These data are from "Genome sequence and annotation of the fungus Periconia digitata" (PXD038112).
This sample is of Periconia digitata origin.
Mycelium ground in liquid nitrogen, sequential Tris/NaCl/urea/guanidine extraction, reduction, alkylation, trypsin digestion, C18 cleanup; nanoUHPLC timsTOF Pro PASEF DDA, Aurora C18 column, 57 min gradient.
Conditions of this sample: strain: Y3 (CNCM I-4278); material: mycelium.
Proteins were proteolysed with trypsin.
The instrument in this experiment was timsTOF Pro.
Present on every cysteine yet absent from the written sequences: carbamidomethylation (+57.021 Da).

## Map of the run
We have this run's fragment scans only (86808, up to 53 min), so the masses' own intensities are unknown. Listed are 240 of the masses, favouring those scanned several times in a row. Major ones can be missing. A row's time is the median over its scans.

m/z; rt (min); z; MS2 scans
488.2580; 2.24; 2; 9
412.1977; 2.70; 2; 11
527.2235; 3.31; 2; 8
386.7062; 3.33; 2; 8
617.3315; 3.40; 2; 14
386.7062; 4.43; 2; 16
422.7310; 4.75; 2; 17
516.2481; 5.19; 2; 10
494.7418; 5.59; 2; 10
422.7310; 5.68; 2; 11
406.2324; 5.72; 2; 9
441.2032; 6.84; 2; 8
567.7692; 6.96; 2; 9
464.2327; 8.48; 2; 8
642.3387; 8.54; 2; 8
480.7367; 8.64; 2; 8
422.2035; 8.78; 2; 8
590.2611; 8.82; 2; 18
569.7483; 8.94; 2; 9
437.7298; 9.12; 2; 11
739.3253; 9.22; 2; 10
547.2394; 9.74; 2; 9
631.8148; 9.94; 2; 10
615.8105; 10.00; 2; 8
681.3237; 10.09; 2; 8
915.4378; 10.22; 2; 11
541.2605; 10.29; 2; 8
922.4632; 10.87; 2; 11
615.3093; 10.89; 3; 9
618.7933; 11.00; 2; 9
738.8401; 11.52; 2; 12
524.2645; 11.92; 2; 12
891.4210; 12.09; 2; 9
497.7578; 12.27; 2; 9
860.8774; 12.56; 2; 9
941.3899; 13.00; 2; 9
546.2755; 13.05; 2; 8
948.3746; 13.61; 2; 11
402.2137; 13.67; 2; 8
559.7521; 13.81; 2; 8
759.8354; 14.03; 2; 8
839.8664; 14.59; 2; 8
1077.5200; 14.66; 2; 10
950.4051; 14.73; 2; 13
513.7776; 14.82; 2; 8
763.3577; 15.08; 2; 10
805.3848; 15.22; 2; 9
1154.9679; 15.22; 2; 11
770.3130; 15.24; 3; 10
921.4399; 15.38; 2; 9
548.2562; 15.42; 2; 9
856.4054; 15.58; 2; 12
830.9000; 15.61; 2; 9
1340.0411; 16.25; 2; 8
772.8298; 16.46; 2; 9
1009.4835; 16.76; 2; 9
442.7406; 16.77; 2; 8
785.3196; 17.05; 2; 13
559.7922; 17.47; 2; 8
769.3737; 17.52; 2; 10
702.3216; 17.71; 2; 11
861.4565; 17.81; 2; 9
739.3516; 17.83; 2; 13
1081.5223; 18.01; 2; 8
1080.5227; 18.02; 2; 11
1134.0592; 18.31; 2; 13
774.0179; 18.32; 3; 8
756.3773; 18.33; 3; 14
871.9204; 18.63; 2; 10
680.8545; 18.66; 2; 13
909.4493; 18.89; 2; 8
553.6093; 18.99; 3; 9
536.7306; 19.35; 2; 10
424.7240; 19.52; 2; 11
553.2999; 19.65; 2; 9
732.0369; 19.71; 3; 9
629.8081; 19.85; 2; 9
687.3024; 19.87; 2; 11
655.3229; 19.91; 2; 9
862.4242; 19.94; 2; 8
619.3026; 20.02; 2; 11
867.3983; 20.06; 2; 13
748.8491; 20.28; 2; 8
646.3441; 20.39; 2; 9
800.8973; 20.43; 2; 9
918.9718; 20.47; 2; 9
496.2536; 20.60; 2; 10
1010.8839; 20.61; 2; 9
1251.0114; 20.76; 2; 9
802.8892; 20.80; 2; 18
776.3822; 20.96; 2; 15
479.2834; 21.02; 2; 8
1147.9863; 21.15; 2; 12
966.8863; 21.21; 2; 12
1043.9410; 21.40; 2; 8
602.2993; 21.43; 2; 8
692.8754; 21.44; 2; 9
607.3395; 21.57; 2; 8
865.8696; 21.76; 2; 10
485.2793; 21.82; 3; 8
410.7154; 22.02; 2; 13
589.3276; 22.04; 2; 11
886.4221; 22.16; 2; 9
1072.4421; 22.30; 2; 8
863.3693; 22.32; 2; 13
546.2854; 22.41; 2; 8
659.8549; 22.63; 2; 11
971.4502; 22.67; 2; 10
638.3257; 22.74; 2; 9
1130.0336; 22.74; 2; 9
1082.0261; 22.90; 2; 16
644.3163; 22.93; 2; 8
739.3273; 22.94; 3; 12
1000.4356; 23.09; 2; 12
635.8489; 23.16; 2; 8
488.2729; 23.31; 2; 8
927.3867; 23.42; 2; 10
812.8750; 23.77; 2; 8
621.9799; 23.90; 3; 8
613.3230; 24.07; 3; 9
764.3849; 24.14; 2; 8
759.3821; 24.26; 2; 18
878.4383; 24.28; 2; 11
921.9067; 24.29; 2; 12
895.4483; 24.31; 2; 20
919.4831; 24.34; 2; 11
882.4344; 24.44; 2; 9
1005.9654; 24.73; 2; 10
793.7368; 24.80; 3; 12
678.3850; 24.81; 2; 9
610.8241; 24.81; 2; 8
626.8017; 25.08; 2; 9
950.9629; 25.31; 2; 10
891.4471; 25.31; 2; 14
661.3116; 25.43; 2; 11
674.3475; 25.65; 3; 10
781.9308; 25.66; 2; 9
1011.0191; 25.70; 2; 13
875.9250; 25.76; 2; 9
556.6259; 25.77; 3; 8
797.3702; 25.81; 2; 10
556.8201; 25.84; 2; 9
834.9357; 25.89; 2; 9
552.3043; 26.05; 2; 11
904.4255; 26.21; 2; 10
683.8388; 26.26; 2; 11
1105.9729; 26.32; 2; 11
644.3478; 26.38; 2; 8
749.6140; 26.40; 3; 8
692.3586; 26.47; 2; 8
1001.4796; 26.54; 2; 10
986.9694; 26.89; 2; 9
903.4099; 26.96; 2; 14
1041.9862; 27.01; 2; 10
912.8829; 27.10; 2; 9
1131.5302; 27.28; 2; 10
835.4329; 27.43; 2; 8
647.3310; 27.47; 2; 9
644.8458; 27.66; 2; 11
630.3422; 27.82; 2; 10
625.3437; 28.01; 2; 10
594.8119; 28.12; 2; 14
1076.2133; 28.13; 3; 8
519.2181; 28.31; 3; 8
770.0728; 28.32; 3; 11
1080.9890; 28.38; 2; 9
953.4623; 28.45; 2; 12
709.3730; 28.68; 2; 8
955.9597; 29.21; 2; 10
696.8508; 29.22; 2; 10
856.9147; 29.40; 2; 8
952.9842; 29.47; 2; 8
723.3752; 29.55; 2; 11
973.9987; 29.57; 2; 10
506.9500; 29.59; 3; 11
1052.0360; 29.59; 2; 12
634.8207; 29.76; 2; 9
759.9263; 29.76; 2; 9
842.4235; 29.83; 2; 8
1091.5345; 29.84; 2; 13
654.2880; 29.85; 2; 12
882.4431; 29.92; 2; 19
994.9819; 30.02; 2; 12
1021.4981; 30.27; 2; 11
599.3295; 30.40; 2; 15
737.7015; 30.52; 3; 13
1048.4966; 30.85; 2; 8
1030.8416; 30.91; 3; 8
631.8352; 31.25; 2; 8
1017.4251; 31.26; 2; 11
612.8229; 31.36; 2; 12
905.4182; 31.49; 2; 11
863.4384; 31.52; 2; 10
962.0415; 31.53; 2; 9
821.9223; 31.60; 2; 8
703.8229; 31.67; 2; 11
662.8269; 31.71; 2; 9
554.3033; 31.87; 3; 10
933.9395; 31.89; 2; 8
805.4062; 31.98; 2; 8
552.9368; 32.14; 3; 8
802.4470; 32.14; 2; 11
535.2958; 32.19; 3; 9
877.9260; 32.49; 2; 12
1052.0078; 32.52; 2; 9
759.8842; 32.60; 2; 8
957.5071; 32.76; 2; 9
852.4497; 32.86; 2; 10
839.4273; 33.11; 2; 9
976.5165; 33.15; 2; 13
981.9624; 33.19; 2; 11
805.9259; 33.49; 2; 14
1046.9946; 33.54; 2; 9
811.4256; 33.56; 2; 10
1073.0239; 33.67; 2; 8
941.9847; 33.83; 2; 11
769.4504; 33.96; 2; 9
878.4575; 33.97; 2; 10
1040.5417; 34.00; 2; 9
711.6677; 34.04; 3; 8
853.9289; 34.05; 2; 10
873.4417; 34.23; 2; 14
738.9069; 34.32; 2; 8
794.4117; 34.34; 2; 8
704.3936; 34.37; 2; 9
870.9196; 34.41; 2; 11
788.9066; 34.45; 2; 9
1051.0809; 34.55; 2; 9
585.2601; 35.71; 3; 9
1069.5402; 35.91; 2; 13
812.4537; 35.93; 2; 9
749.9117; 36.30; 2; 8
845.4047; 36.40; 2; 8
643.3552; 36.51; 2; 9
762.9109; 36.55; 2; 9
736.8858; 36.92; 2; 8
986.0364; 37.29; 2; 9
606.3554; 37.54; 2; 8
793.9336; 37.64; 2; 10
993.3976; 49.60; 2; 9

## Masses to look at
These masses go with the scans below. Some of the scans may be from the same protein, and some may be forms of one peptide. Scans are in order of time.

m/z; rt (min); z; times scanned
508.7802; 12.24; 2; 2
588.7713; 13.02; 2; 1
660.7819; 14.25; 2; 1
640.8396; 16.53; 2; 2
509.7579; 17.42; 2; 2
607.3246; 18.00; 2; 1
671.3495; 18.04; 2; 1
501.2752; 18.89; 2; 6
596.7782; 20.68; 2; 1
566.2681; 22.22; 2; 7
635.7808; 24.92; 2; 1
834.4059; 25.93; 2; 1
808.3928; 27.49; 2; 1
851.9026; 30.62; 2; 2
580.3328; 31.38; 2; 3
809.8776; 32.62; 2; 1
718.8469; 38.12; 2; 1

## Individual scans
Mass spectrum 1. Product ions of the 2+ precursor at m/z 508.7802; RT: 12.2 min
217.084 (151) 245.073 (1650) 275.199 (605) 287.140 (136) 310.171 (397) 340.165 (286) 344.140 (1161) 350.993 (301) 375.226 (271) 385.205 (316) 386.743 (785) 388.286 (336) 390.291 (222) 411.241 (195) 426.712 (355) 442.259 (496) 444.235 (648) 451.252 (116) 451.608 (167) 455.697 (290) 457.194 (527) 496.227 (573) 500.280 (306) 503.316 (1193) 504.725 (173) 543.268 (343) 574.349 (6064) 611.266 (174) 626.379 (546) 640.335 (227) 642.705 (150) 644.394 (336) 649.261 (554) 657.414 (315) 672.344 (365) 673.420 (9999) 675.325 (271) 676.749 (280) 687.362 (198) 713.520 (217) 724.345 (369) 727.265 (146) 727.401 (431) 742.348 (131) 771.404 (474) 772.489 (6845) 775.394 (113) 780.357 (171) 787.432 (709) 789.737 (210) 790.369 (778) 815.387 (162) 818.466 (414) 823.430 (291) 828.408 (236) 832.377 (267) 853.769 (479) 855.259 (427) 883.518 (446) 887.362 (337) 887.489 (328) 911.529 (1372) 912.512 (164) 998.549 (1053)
Peak identities: 673.42 = y6 | 772.49 = y7 | 574.35 = y5 | 245.07 = b2 | 503.32 = y4 | 344.14 = b3 | 386.74 = y7++ | 275.20 = y2 | 496.23 = b5-H2O | 442.26 = y8-H2O++ | 883.52 = y8-H2O | 724.35 = b7-H2O | 426.71 = b8-H2O++ | 388.29 = y3 | 385.21 = int(VVAD) | 611.27 = b6-H2O | 217.08 = a2 | 742.35 = b7
Proposed peptide: DEVVADLKK
Assignment confidence: 99%
Other contenders: none found
From: Phosphomevalonate kinase (PDIGIT_LOCUS645, A0A9W4XPA8)

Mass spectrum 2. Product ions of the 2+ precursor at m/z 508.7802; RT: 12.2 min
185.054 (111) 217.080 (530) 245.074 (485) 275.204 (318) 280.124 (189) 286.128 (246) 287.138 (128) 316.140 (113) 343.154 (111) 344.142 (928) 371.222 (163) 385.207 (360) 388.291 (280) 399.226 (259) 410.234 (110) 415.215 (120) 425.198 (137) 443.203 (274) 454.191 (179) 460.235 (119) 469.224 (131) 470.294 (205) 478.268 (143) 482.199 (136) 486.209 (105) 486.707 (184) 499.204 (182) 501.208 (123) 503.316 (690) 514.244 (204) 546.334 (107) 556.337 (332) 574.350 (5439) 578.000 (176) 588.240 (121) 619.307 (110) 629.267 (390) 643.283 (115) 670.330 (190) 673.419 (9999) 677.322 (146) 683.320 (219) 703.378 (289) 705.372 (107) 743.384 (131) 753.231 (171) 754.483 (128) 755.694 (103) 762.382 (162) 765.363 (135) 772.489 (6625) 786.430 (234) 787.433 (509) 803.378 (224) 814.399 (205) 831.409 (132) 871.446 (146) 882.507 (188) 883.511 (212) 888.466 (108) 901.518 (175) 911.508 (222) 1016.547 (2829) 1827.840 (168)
The same precursor as scan 1 and at about the same time. The peaks in common include scan 1's b2, b3, y2, y3, y4, y5, y6 and y7.
Peak identities: 673.42 = y6 | 772.49 = y7 | 574.35 = y5 | 1016.55 = prec | 344.14 = b3 | 503.32 = y4 | 217.08 = a2 | 245.07 = b2 | 629.27 = b6 | 385.21 = int(VVAD) | 556.34 = y5-H2O | 275.20 = y2 | 388.29 = y3 | 443.20 = b4 | 883.51 = y8-H2O | 514.24 = b5 | 901.52 = y8 | 425.20 = b4-H2O | 754.48 = y7-H2O | 415.22 = a4
Proposed peptide: DEVVADLKK
Assignment confidence: 99%
Other contenders: none found
From: Phosphomevalonate kinase (PDIGIT_LOCUS645, A0A9W4XPA8)

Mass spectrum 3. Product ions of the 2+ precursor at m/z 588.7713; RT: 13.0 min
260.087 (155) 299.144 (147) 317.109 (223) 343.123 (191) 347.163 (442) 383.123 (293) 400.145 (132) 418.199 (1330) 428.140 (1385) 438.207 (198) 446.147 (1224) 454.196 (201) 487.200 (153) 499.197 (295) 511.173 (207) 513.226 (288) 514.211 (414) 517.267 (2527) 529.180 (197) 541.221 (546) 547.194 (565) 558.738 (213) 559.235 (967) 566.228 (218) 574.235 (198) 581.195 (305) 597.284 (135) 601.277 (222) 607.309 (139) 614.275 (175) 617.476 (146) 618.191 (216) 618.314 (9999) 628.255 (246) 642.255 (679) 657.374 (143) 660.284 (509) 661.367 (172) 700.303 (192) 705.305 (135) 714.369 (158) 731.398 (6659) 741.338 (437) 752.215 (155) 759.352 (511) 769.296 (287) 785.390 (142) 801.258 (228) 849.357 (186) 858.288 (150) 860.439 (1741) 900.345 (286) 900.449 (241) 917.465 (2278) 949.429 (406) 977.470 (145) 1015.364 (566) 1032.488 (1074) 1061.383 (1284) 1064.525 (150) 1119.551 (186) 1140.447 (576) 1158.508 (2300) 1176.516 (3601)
Peak identities: 618.31 = y6 | 731.40 = y7 | 517.27 = y5 | 917.47 = y9 | 860.44 = y8 | 428.14 = b5-H2O | 418.20 = y4 | 446.15 = b5 | 1032.49 = y10 | 559.24 = b6 | 642.26 = b7-H2O | 541.22 = b6-H2O | 759.35 = b8 | 660.28 = b7 | 347.16 = y3 | 741.34 = b8-H2O | 900.45 = y9-NH3 | 317.11 = b4 | 714.37 = y7-NH3 | 260.09 = b3
Proposed peptide: GSDGEITVADGR
Assignment confidence: 99%
Other contenders: none found
From: Protein BZZ1 (PDIGIT_LOCUS5834, A0A9W4UCF5)

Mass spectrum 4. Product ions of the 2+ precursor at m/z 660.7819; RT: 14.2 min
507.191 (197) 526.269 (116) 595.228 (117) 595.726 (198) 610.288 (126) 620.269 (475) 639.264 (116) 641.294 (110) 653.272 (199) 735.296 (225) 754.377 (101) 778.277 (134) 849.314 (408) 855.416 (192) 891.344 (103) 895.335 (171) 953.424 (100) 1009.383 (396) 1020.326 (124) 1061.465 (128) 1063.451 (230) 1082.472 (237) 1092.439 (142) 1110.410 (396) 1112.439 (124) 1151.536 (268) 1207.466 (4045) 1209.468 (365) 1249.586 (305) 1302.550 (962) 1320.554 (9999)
Peak identities: 1320.55 = prec | 1207.47 = y10 | 620.27 = y5 | 1110.41 = y9 | 1009.38 = y8 | 735.30 = y6 | 595.73 = y10-NH3++ | 507.19 = y4 | 895.34 = y7 | 595.23 = y10-H2O++
Proposed peptide: IPTNCDLCGDR
Assignment confidence: 99%
Other contenders: none found
From: Protein BZZ1 (PDIGIT_LOCUS5834, A0A9W4UCF5)

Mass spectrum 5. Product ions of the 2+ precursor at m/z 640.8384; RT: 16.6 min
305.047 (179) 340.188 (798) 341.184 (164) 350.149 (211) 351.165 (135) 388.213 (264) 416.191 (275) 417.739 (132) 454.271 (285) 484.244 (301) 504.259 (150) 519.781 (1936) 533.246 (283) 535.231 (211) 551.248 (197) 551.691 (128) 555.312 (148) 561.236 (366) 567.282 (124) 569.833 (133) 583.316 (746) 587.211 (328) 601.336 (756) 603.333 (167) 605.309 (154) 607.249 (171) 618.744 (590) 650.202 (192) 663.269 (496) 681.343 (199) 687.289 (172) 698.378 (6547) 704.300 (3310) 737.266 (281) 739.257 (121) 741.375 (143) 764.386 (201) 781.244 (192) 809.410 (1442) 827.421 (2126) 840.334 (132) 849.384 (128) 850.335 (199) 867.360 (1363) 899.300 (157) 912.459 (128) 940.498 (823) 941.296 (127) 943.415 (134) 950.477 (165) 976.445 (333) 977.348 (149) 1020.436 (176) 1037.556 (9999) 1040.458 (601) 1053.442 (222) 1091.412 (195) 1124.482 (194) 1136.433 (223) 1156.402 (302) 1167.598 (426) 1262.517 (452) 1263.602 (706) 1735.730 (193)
Peak identities: 1037.56 = y9 | 698.38 = y6 | 827.42 = y7 | 809.41 = y7-H2O | 940.50 = y8 | 340.19 = int(PIE) | 601.34 = y5 | 583.32 = b6 | 454.27 = b5 | 681.34 = y6-NH3 | 341.18 = b4 | 555.31 = a6
Proposed peptide: SGVPIEPPQQTK
Assignment confidence: 90%
Other contenders: none found
From: Phosphomevalonate kinase (PDIGIT_LOCUS645, A0A9W4XPA8)

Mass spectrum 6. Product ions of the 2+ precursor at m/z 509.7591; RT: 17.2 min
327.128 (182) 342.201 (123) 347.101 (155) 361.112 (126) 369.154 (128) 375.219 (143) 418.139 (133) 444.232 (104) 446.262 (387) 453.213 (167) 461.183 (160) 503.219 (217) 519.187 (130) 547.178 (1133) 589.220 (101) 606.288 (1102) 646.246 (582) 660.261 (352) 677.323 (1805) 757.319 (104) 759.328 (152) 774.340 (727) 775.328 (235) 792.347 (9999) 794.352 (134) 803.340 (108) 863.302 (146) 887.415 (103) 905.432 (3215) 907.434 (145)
Peak identities: 792.35 = y7 | 905.43 = y8 | 677.32 = y6 | 606.29 = y5 | 774.34 = y7-H2O | 446.26 = y4 | 775.33 = y7-NH3 | 453.21 = y8++ | 347.10 = int(DAC) | 375.22 = y3 | 418.14 = int(DACA) | 361.11 = int(CAE) | 342.20 = b3 | 887.42 = y8-H2O
Proposed peptide: LLDACAEVK
Assignment confidence: 99%
Other contenders: none found
From: Phosphomevalonate kinase (PDIGIT_LOCUS645, A0A9W4XPA8)

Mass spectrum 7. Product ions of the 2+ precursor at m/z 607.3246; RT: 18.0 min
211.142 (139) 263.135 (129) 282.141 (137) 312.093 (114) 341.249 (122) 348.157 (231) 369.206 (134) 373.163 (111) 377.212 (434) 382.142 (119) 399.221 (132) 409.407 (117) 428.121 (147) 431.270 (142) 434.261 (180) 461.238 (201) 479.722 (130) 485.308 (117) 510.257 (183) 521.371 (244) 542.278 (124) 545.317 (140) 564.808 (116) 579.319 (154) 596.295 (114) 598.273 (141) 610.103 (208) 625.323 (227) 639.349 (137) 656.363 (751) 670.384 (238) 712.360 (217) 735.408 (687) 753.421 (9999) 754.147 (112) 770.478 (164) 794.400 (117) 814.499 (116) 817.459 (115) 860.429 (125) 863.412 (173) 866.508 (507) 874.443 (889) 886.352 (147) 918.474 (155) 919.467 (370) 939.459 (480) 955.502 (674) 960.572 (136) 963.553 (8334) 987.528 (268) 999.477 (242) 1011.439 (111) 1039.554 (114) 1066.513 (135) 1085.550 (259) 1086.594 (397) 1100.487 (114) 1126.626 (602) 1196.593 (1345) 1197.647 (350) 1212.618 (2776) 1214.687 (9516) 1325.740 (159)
Peak identities: 753.42 = y7 | 963.55 = y9 | 656.36 = y6 | 735.41 = y7-H2O | 1126.63 = y10 | 866.51 = y8 | 377.21 = y7++ | 348.16 = b3 | 461.24 = b4 | 211.14 = int(PL) | 639.35 = y6-NH3 | 399.22 = int(PLTS)
Proposed peptide: SYPLPLTSAHK
Assignment confidence: 99%
Other contenders: none found
From: Phosphomevalonate kinase (PDIGIT_LOCUS645, A0A9W4XPA8)
Likely interfering peptide: KVIEEAVADIK, charge 2, m/z 607.85; its peaks: 874.44 = y8 | 955.50 = b9 | 987.53 = y9 | 1086.59 = y10

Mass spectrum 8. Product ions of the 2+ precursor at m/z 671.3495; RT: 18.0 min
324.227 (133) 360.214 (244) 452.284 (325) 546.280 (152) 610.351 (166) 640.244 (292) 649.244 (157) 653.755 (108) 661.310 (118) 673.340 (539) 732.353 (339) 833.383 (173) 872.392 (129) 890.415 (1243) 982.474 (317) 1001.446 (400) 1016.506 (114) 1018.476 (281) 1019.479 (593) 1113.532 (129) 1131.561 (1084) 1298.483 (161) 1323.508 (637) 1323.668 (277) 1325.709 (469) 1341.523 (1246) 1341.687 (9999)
Peak identities: -
Proposed peptide: no reliable match

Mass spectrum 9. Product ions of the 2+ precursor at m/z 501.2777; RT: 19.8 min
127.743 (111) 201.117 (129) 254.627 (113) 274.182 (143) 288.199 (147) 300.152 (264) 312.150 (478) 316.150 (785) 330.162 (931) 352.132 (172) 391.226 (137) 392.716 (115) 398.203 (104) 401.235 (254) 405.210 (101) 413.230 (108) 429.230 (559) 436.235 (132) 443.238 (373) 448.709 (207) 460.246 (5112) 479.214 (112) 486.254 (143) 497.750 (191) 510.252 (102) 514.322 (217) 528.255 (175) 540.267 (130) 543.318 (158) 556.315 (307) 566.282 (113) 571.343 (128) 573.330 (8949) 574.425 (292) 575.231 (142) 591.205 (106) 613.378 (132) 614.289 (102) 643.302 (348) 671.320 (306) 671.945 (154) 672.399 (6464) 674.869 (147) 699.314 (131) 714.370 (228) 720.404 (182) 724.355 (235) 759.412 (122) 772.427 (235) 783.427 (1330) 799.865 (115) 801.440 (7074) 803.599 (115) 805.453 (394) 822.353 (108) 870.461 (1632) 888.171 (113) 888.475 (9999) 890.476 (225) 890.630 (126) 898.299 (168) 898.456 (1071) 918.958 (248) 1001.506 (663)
Peak identities: 888.48 = y8 | 573.33 = y5 | 801.44 = y7 | 672.40 = y6 | 460.25 = y4 | 870.46 = y8-H2O | 783.43 = y7-H2O | 330.16 = b3 | 316.15 = int(SEV) | 429.23 = b4 | 312.15 = b3-H2O | 300.15 = int(IGE) | 401.24 = a4 | 274.18 = y2 | 392.72 = y7-NH3++
Proposed peptide: LSEVIGEVR
Assignment confidence: 99%
Other contenders: none found
From: Phosphomevalonate kinase (PDIGIT_LOCUS645, A0A9W4XPA8)

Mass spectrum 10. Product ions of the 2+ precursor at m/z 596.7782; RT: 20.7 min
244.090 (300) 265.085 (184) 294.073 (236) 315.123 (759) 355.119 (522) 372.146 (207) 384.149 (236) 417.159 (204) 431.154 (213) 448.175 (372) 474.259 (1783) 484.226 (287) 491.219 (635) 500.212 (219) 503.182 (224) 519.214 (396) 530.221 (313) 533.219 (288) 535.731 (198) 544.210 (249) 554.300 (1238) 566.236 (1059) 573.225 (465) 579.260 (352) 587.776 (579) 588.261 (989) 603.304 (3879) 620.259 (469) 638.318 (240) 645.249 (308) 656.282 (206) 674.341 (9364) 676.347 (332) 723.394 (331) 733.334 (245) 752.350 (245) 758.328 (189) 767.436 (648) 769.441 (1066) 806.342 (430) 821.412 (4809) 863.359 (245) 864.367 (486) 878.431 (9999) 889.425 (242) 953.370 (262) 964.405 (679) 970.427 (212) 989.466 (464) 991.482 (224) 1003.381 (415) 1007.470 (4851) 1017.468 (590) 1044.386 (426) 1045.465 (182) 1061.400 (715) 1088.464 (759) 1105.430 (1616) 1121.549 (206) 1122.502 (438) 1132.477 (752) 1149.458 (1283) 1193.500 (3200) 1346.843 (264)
Peak identities: 878.43 = y8 | 674.34 = y6 | 1007.47 = y9 | 821.41 = y7 | 603.30 = y5 | 474.26 = y4 | 588.26 = prec-NH3++ | 315.12 = b3 | 491.22 = a5 | 587.78 = prec-H2O++ | 355.12 = b4-NH3 | 573.23 = b6-NH3 | 989.47 = y9-H2O | 519.21 = b5 | 448.18 = int(NEGF) | 244.09 = int(NE) | 372.15 = b4
Proposed peptide: ANEGFAEELGR
Assignment confidence: 99%
Other contenders: none found
From: Phosphomevalonate kinase (PDIGIT_LOCUS645, A0A9W4XPA8)

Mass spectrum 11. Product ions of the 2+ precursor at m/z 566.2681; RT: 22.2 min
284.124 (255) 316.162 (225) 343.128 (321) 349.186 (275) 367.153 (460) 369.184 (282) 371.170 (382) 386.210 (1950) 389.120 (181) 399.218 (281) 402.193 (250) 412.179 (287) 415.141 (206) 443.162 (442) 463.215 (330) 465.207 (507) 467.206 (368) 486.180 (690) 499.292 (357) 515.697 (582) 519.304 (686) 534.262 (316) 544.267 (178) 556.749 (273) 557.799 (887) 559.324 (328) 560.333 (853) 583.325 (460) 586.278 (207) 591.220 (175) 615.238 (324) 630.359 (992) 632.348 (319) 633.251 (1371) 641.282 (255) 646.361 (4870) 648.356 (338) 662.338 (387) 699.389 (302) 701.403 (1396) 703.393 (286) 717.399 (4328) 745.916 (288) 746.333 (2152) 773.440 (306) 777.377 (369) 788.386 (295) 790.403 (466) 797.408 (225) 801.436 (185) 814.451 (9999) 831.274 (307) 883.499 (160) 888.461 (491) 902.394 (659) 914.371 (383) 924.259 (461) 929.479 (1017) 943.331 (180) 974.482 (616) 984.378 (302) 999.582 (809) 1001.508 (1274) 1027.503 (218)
Peak identities: 814.45 = y7 | 646.36 = y5 | 717.40 = y6 | 746.33 = b7 | 386.21 = y3 | 633.25 = b6 | 929.48 = y8 | 486.18 = b5 | 499.29 = y4 | 615.24 = b6-H2O | 369.18 = y3-NH3 | 399.22 = y7-NH3++ | 284.12 = int(DPA) | 316.16 = int(PAF) | 415.14 = b4
Proposed peptide: DSDPAFIPNR
Assignment confidence: 99%
Other contenders: none found
From: Btz domain-containing protein (PDIGIT_LOCUS3788, A0A9W4U6M7)

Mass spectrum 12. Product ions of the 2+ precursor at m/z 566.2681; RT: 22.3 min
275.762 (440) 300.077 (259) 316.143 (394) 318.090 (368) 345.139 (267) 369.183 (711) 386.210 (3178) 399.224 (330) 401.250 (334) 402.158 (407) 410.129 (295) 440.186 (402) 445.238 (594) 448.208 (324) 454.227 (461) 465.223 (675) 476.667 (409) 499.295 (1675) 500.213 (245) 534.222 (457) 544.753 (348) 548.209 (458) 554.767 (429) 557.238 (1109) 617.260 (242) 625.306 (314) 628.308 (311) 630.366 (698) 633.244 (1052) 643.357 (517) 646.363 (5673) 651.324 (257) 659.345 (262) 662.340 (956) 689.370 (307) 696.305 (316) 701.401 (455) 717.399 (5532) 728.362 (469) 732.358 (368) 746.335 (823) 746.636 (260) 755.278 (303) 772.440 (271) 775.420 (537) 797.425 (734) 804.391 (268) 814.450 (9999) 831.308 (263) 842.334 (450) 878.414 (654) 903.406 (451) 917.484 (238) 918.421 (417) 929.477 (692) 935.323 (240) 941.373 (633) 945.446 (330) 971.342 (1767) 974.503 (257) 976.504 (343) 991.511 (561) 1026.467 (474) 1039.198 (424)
Same precursor as scan 11 and at about the same time. Shared peaks include scan 11's b6, b7, y3, y4, y5, y6, y7 and y8.
Peak identities: 814.45 = y7 | 646.36 = y5 | 717.40 = y6 | 386.21 = y3 | 499.30 = y4 | 633.24 = b6 | 746.34 = b7 | 797.43 = y7-NH3 | 369.18 = y3-NH3 | 929.48 = y8 | 318.09 = b3 | 300.08 = b3-H2O
Proposed peptide: DSDPAFIPNR
Assignment confidence: 99%
Other contenders: none found
From: Btz domain-containing protein (PDIGIT_LOCUS3788, A0A9W4U6M7)

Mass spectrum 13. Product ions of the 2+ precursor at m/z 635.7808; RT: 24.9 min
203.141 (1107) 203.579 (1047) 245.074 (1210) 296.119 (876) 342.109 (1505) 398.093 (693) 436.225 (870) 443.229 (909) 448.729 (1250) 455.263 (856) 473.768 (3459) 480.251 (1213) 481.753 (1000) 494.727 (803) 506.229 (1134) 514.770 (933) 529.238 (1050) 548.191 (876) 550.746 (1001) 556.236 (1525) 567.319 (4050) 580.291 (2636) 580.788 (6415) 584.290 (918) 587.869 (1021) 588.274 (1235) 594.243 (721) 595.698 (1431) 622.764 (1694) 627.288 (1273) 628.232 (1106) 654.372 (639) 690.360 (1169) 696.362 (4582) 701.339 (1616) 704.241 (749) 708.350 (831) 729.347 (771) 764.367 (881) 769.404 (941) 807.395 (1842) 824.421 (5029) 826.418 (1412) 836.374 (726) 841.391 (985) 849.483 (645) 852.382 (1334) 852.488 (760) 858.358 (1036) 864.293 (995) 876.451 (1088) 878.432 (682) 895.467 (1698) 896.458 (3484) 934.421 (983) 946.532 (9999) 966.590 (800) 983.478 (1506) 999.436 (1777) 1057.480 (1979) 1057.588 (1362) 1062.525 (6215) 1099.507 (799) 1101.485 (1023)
Peak identities: 824.42 = y8 | 696.36 = y7 | 567.32 = y6 | 807.40 = y8-NH3 | 895.47 = y9 | 627.29 = prec-NH3++ | 245.07 = b2 | 203.14 = y2 | 704.24 = b6 | 878.43 = y9-NH3
Proposed peptide: DEMAQEGGIHAL
Assignment confidence: 99%
Other contenders: none found
From: Bola-like protein (PDIGIT_LOCUS9150, A0A9W4UHI7)

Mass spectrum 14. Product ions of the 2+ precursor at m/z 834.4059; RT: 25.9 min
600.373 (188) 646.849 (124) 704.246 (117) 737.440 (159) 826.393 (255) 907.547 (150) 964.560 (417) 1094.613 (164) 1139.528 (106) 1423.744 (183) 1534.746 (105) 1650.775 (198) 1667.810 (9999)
Peak identities: 1667.81 = prec | 964.56 = y9 | 600.37 = y5 | 1423.74 = y13 | 737.44 = y6 | 907.55 = y8 | 646.85 = y12++ | 704.25 = b6 | 1534.75 = y14-H2O
Proposed peptide: DEMAQEGGIHALQLR
Assignment confidence: 90%
Other contenders: none found
From: Bola-like protein (PDIGIT_LOCUS9150, A0A9W4UHI7)

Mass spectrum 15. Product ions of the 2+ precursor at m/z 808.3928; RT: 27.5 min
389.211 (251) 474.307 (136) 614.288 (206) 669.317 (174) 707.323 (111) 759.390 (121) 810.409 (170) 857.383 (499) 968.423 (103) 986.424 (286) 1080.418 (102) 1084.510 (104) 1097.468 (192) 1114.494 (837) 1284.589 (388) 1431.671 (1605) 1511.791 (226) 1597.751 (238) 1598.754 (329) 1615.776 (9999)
Peak identities: 1615.78 = prec | 1431.67 = y12 | 1114.49 = y9 | 857.38 = y7 | 1284.59 = y11 | 986.42 = y8 | 389.21 = b4 | 614.29 = y10++ | 1097.47 = y9-NH3 | 669.32 = y5 | 759.39 = b7 | 707.32 = y12-H2O++ | 1084.51 = b10 | 968.42 = y8-H2O
Proposed peptide: AIFGLQEGMHEVER
Assignment confidence: 99%
Other contenders: none found
From: Protein BZZ1 (PDIGIT_LOCUS5834, A0A9W4UCF5)

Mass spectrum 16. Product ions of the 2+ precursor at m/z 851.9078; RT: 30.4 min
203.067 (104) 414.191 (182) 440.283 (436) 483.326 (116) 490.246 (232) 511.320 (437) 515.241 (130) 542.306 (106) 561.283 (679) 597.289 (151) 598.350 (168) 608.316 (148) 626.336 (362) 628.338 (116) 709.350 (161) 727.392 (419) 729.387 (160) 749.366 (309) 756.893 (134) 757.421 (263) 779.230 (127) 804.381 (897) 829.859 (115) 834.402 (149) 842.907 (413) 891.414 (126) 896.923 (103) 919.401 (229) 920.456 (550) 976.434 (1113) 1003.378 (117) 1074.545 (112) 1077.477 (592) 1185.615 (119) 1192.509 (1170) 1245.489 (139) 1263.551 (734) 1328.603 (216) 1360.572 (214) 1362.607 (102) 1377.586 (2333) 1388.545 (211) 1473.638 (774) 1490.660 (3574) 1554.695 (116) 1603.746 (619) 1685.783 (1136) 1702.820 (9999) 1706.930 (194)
Peak identities: 1702.82 = prec | 1490.66 = y14 | 1377.59 = y13 | 1192.51 = y11 | 976.43 = y9 | 804.38 = y7 | 1473.64 = y14-NH3 | 561.28 = y5 | 1603.75 = y15 | 1077.48 = y10 | 511.32 = b5 | 440.28 = b4 | 727.39 = b7 | 842.91 = prec-H2O++ | 490.25 = y4 | 919.40 = y8 | 1328.60 = b13 | 483.33 = a5
Proposed peptide: VLINADTGDGWADVEK
Assignment confidence: 99%
Other contenders: none found
From: Protein BZZ1 (PDIGIT_LOCUS5834, A0A9W4UCF5)

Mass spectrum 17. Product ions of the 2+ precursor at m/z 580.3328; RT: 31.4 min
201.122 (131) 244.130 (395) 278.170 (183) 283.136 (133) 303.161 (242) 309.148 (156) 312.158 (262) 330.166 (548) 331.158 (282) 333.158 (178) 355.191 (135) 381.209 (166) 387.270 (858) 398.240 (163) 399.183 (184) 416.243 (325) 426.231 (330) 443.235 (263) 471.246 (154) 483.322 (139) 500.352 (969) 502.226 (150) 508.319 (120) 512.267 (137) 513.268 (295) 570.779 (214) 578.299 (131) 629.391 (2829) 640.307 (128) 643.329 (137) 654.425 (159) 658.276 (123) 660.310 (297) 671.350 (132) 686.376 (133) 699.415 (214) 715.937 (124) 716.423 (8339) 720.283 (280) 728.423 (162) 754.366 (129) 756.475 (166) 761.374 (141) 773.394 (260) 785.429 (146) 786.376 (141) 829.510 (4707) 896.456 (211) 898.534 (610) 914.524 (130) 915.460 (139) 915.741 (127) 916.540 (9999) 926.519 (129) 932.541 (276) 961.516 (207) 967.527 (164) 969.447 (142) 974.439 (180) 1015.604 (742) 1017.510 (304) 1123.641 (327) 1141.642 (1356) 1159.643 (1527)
Peak identities: 916.54 = y8 | 716.42 = y6 | 829.51 = y7 | 629.39 = y5 | 500.35 = y4 | 387.27 = y3 | 1015.60 = y9 | 898.53 = y8-H2O | 330.17 = int(LSE) | 244.13 = b3 | 426.23 = b5-H2O | 660.31 = b7 | 513.27 = b6-H2O | 331.16 = b4 | 773.39 = b8 | 303.16 = a4 | 967.53 = b10-H2O | 483.32 = y4-NH3 | 201.12 = int(SL)
Proposed peptide: SGVSLSEIIVR
Assignment confidence: 99%
Other contenders: none found
From: Phosphomevalonate kinase (PDIGIT_LOCUS645, A0A9W4XPA8)

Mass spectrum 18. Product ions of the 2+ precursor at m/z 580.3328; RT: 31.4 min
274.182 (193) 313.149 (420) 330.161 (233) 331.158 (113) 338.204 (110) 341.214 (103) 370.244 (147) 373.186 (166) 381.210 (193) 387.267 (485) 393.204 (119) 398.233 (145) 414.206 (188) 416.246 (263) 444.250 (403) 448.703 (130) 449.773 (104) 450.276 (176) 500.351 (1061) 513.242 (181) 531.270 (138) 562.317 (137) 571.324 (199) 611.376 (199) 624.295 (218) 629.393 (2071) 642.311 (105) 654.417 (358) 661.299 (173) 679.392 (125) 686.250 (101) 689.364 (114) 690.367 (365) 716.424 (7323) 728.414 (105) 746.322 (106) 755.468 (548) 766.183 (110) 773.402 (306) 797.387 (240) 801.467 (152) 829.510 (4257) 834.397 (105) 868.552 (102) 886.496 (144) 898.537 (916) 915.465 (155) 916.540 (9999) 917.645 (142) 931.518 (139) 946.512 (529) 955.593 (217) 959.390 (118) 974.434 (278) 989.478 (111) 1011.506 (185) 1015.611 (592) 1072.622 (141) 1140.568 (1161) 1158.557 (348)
The same precursor as scan 17 and at about the same time. Shared peaks include that scan's b8, y3, y4, y5, y6, y7, y8 and y9.
Peak identities: 916.54 = y8 | 716.42 = y6 | 829.51 = y7 | 629.39 = y5 | 500.35 = y4 | 898.54 = y8-H2O | 1015.61 = y9 | 387.27 = y3 | 313.15 = b4-H2O | 444.25 = b5 | 773.40 = b8 | 416.25 = a5 | 330.16 = int(LSE) | 571.32 = prec-H2O++ | 611.38 = y5-H2O | 274.18 = y2 | 370.24 = y3-NH3 | 886.50 = b9 | 1072.62 = y10 | 531.27 = b6 | 331.16 = b4 | 642.31 = b7-H2O | 449.77 = y8-H2O++
Proposed peptide: SGVSLSEIIVR
Assignment confidence: 99%
Other contenders: none found
From: Phosphomevalonate kinase (PDIGIT_LOCUS645, A0A9W4XPA8)

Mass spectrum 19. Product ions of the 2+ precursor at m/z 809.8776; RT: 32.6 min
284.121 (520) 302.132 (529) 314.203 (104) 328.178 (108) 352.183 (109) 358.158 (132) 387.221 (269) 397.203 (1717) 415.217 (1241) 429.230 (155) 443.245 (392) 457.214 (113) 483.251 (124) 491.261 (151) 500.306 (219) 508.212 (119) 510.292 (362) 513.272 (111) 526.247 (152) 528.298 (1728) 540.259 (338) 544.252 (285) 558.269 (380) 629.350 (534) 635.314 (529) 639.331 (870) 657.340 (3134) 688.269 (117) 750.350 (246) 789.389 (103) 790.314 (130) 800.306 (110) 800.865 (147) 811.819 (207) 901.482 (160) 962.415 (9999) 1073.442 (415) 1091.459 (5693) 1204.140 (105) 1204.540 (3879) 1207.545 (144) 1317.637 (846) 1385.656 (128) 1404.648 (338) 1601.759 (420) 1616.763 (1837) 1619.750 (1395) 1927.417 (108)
Peak identities: 962.42 = y9 | 1091.46 = y10 | 1204.54 = y11 | 657.34 = b6 | 528.30 = b5 | 397.20 = b4-H2O | 415.22 = b4 | 639.33 = b6-H2O | 1317.64 = y12 | 629.35 = a6 | 635.31 = y6 | 302.13 = b3 | 284.12 = b3-H2O | 1073.44 = y10-H2O | 443.25 = int(SILE) | 510.29 = b5-H2O | 1404.65 = y13 | 387.22 = a4 | 750.35 = y7 | 500.31 = a5 | 491.26 = y4 | 800.87 = prec-H2O++ | 314.20 = int(SIL)
Proposed peptide: DVSILEPDDGSGWTK
Assignment confidence: 99%
Other contenders: none found
From: Protein BZZ1 (PDIGIT_LOCUS5834, A0A9W4UCF5)

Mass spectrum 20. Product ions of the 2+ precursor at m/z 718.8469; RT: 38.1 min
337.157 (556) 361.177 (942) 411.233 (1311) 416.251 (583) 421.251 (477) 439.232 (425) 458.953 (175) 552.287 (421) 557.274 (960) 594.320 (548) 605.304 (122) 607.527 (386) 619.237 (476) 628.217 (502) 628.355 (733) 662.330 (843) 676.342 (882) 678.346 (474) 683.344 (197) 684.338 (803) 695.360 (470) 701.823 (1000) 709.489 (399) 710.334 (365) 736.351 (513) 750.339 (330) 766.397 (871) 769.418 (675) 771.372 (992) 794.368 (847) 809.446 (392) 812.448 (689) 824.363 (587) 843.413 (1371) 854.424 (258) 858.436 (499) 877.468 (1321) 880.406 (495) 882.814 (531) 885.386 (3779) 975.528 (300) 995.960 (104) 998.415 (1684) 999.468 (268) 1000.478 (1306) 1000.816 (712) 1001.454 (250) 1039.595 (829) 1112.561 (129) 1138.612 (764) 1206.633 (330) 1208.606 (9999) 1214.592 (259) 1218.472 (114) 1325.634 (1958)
Peak identities: 1208.61 = y10 | 885.39 = y7 | 998.42 = b9-H2O | 411.23 = a4 | 736.35 = b7-H2O | 421.25 = y3 | 439.23 = b4 | 552.29 = y4 | 710.33 = prec-NH3++ | 683.34 = y5
Proposed peptide: NNPLLDSMMFVR
Assignment confidence: 99%
Other contenders: none found
From: Protein BZZ1 (PDIGIT_LOCUS5834, A0A9W4UCF5)

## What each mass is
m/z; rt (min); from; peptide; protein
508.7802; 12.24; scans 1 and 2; DEVVADLKK; Phosphomevalonate kinase (A0A9W4XPA8)
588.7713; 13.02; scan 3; GSDGEITVADGR; Protein BZZ1 (A0A9W4UCF5)
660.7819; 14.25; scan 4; IPTNCDLCGDR; Protein BZZ1 (A0A9W4UCF5)
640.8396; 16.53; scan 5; SGVPIEPPQQTK; Phosphomevalonate kinase (A0A9W4XPA8)
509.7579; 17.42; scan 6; LLDACAEVK; Phosphomevalonate kinase (A0A9W4XPA8)
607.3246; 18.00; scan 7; SYPLPLTSAHK; Phosphomevalonate kinase (A0A9W4XPA8)
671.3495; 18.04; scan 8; unknown; -
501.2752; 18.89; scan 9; LSEVIGEVR; Phosphomevalonate kinase (A0A9W4XPA8)
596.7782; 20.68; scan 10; ANEGFAEELGR; Phosphomevalonate kinase (A0A9W4XPA8)
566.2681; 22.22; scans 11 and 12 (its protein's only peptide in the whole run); DSDPAFIPNR; Btz domain-containing protein (A0A9W4U6M7) (rests on one peptide)
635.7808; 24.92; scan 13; DEMAQEGGIHAL; Bola-like protein (A0A9W4UHI7)
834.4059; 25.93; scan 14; DEMAQEGGIHALQLR; Bola-like protein (A0A9W4UHI7)
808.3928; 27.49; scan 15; AIFGLQEGMHEVER; Protein BZZ1 (A0A9W4UCF5)
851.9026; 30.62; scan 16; VLINADTGDGWADVEK; Protein BZZ1 (A0A9W4UCF5)
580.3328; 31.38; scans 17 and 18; SGVSLSEIIVR; Phosphomevalonate kinase (A0A9W4XPA8)
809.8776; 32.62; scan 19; DVSILEPDDGSGWTK; Protein BZZ1 (A0A9W4UCF5)
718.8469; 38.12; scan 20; NNPLLDSMMFVR; Protein BZZ1 (A0A9W4UCF5)

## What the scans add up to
- Scans 1, 2, 5, 6, 7, 9, 10, 17 and 18: 7 peptides of Phosphomevalonate kinase (PDIGIT_LOCUS645, A0A9W4XPA8). These scans cover residues 55-65, 155-165, 321-331, 344-352, 362-382 and 406-414 of its 460 residues.
- Scans 3, 4, 15, 16, 19 and 20: 6 peptides of Protein BZZ1 (PDIGIT_LOCUS5834, A0A9W4UCF5). These scans cover residues 271-282, 368-381, 416-426, 598-624 and 714-729 of its 744 residues.
- Scans 13 and 14: 2 peptides of Bola-like protein (PDIGIT_LOCUS9150, A0A9W4UHI7). These scans cover residues 101-115 of its 129 residues.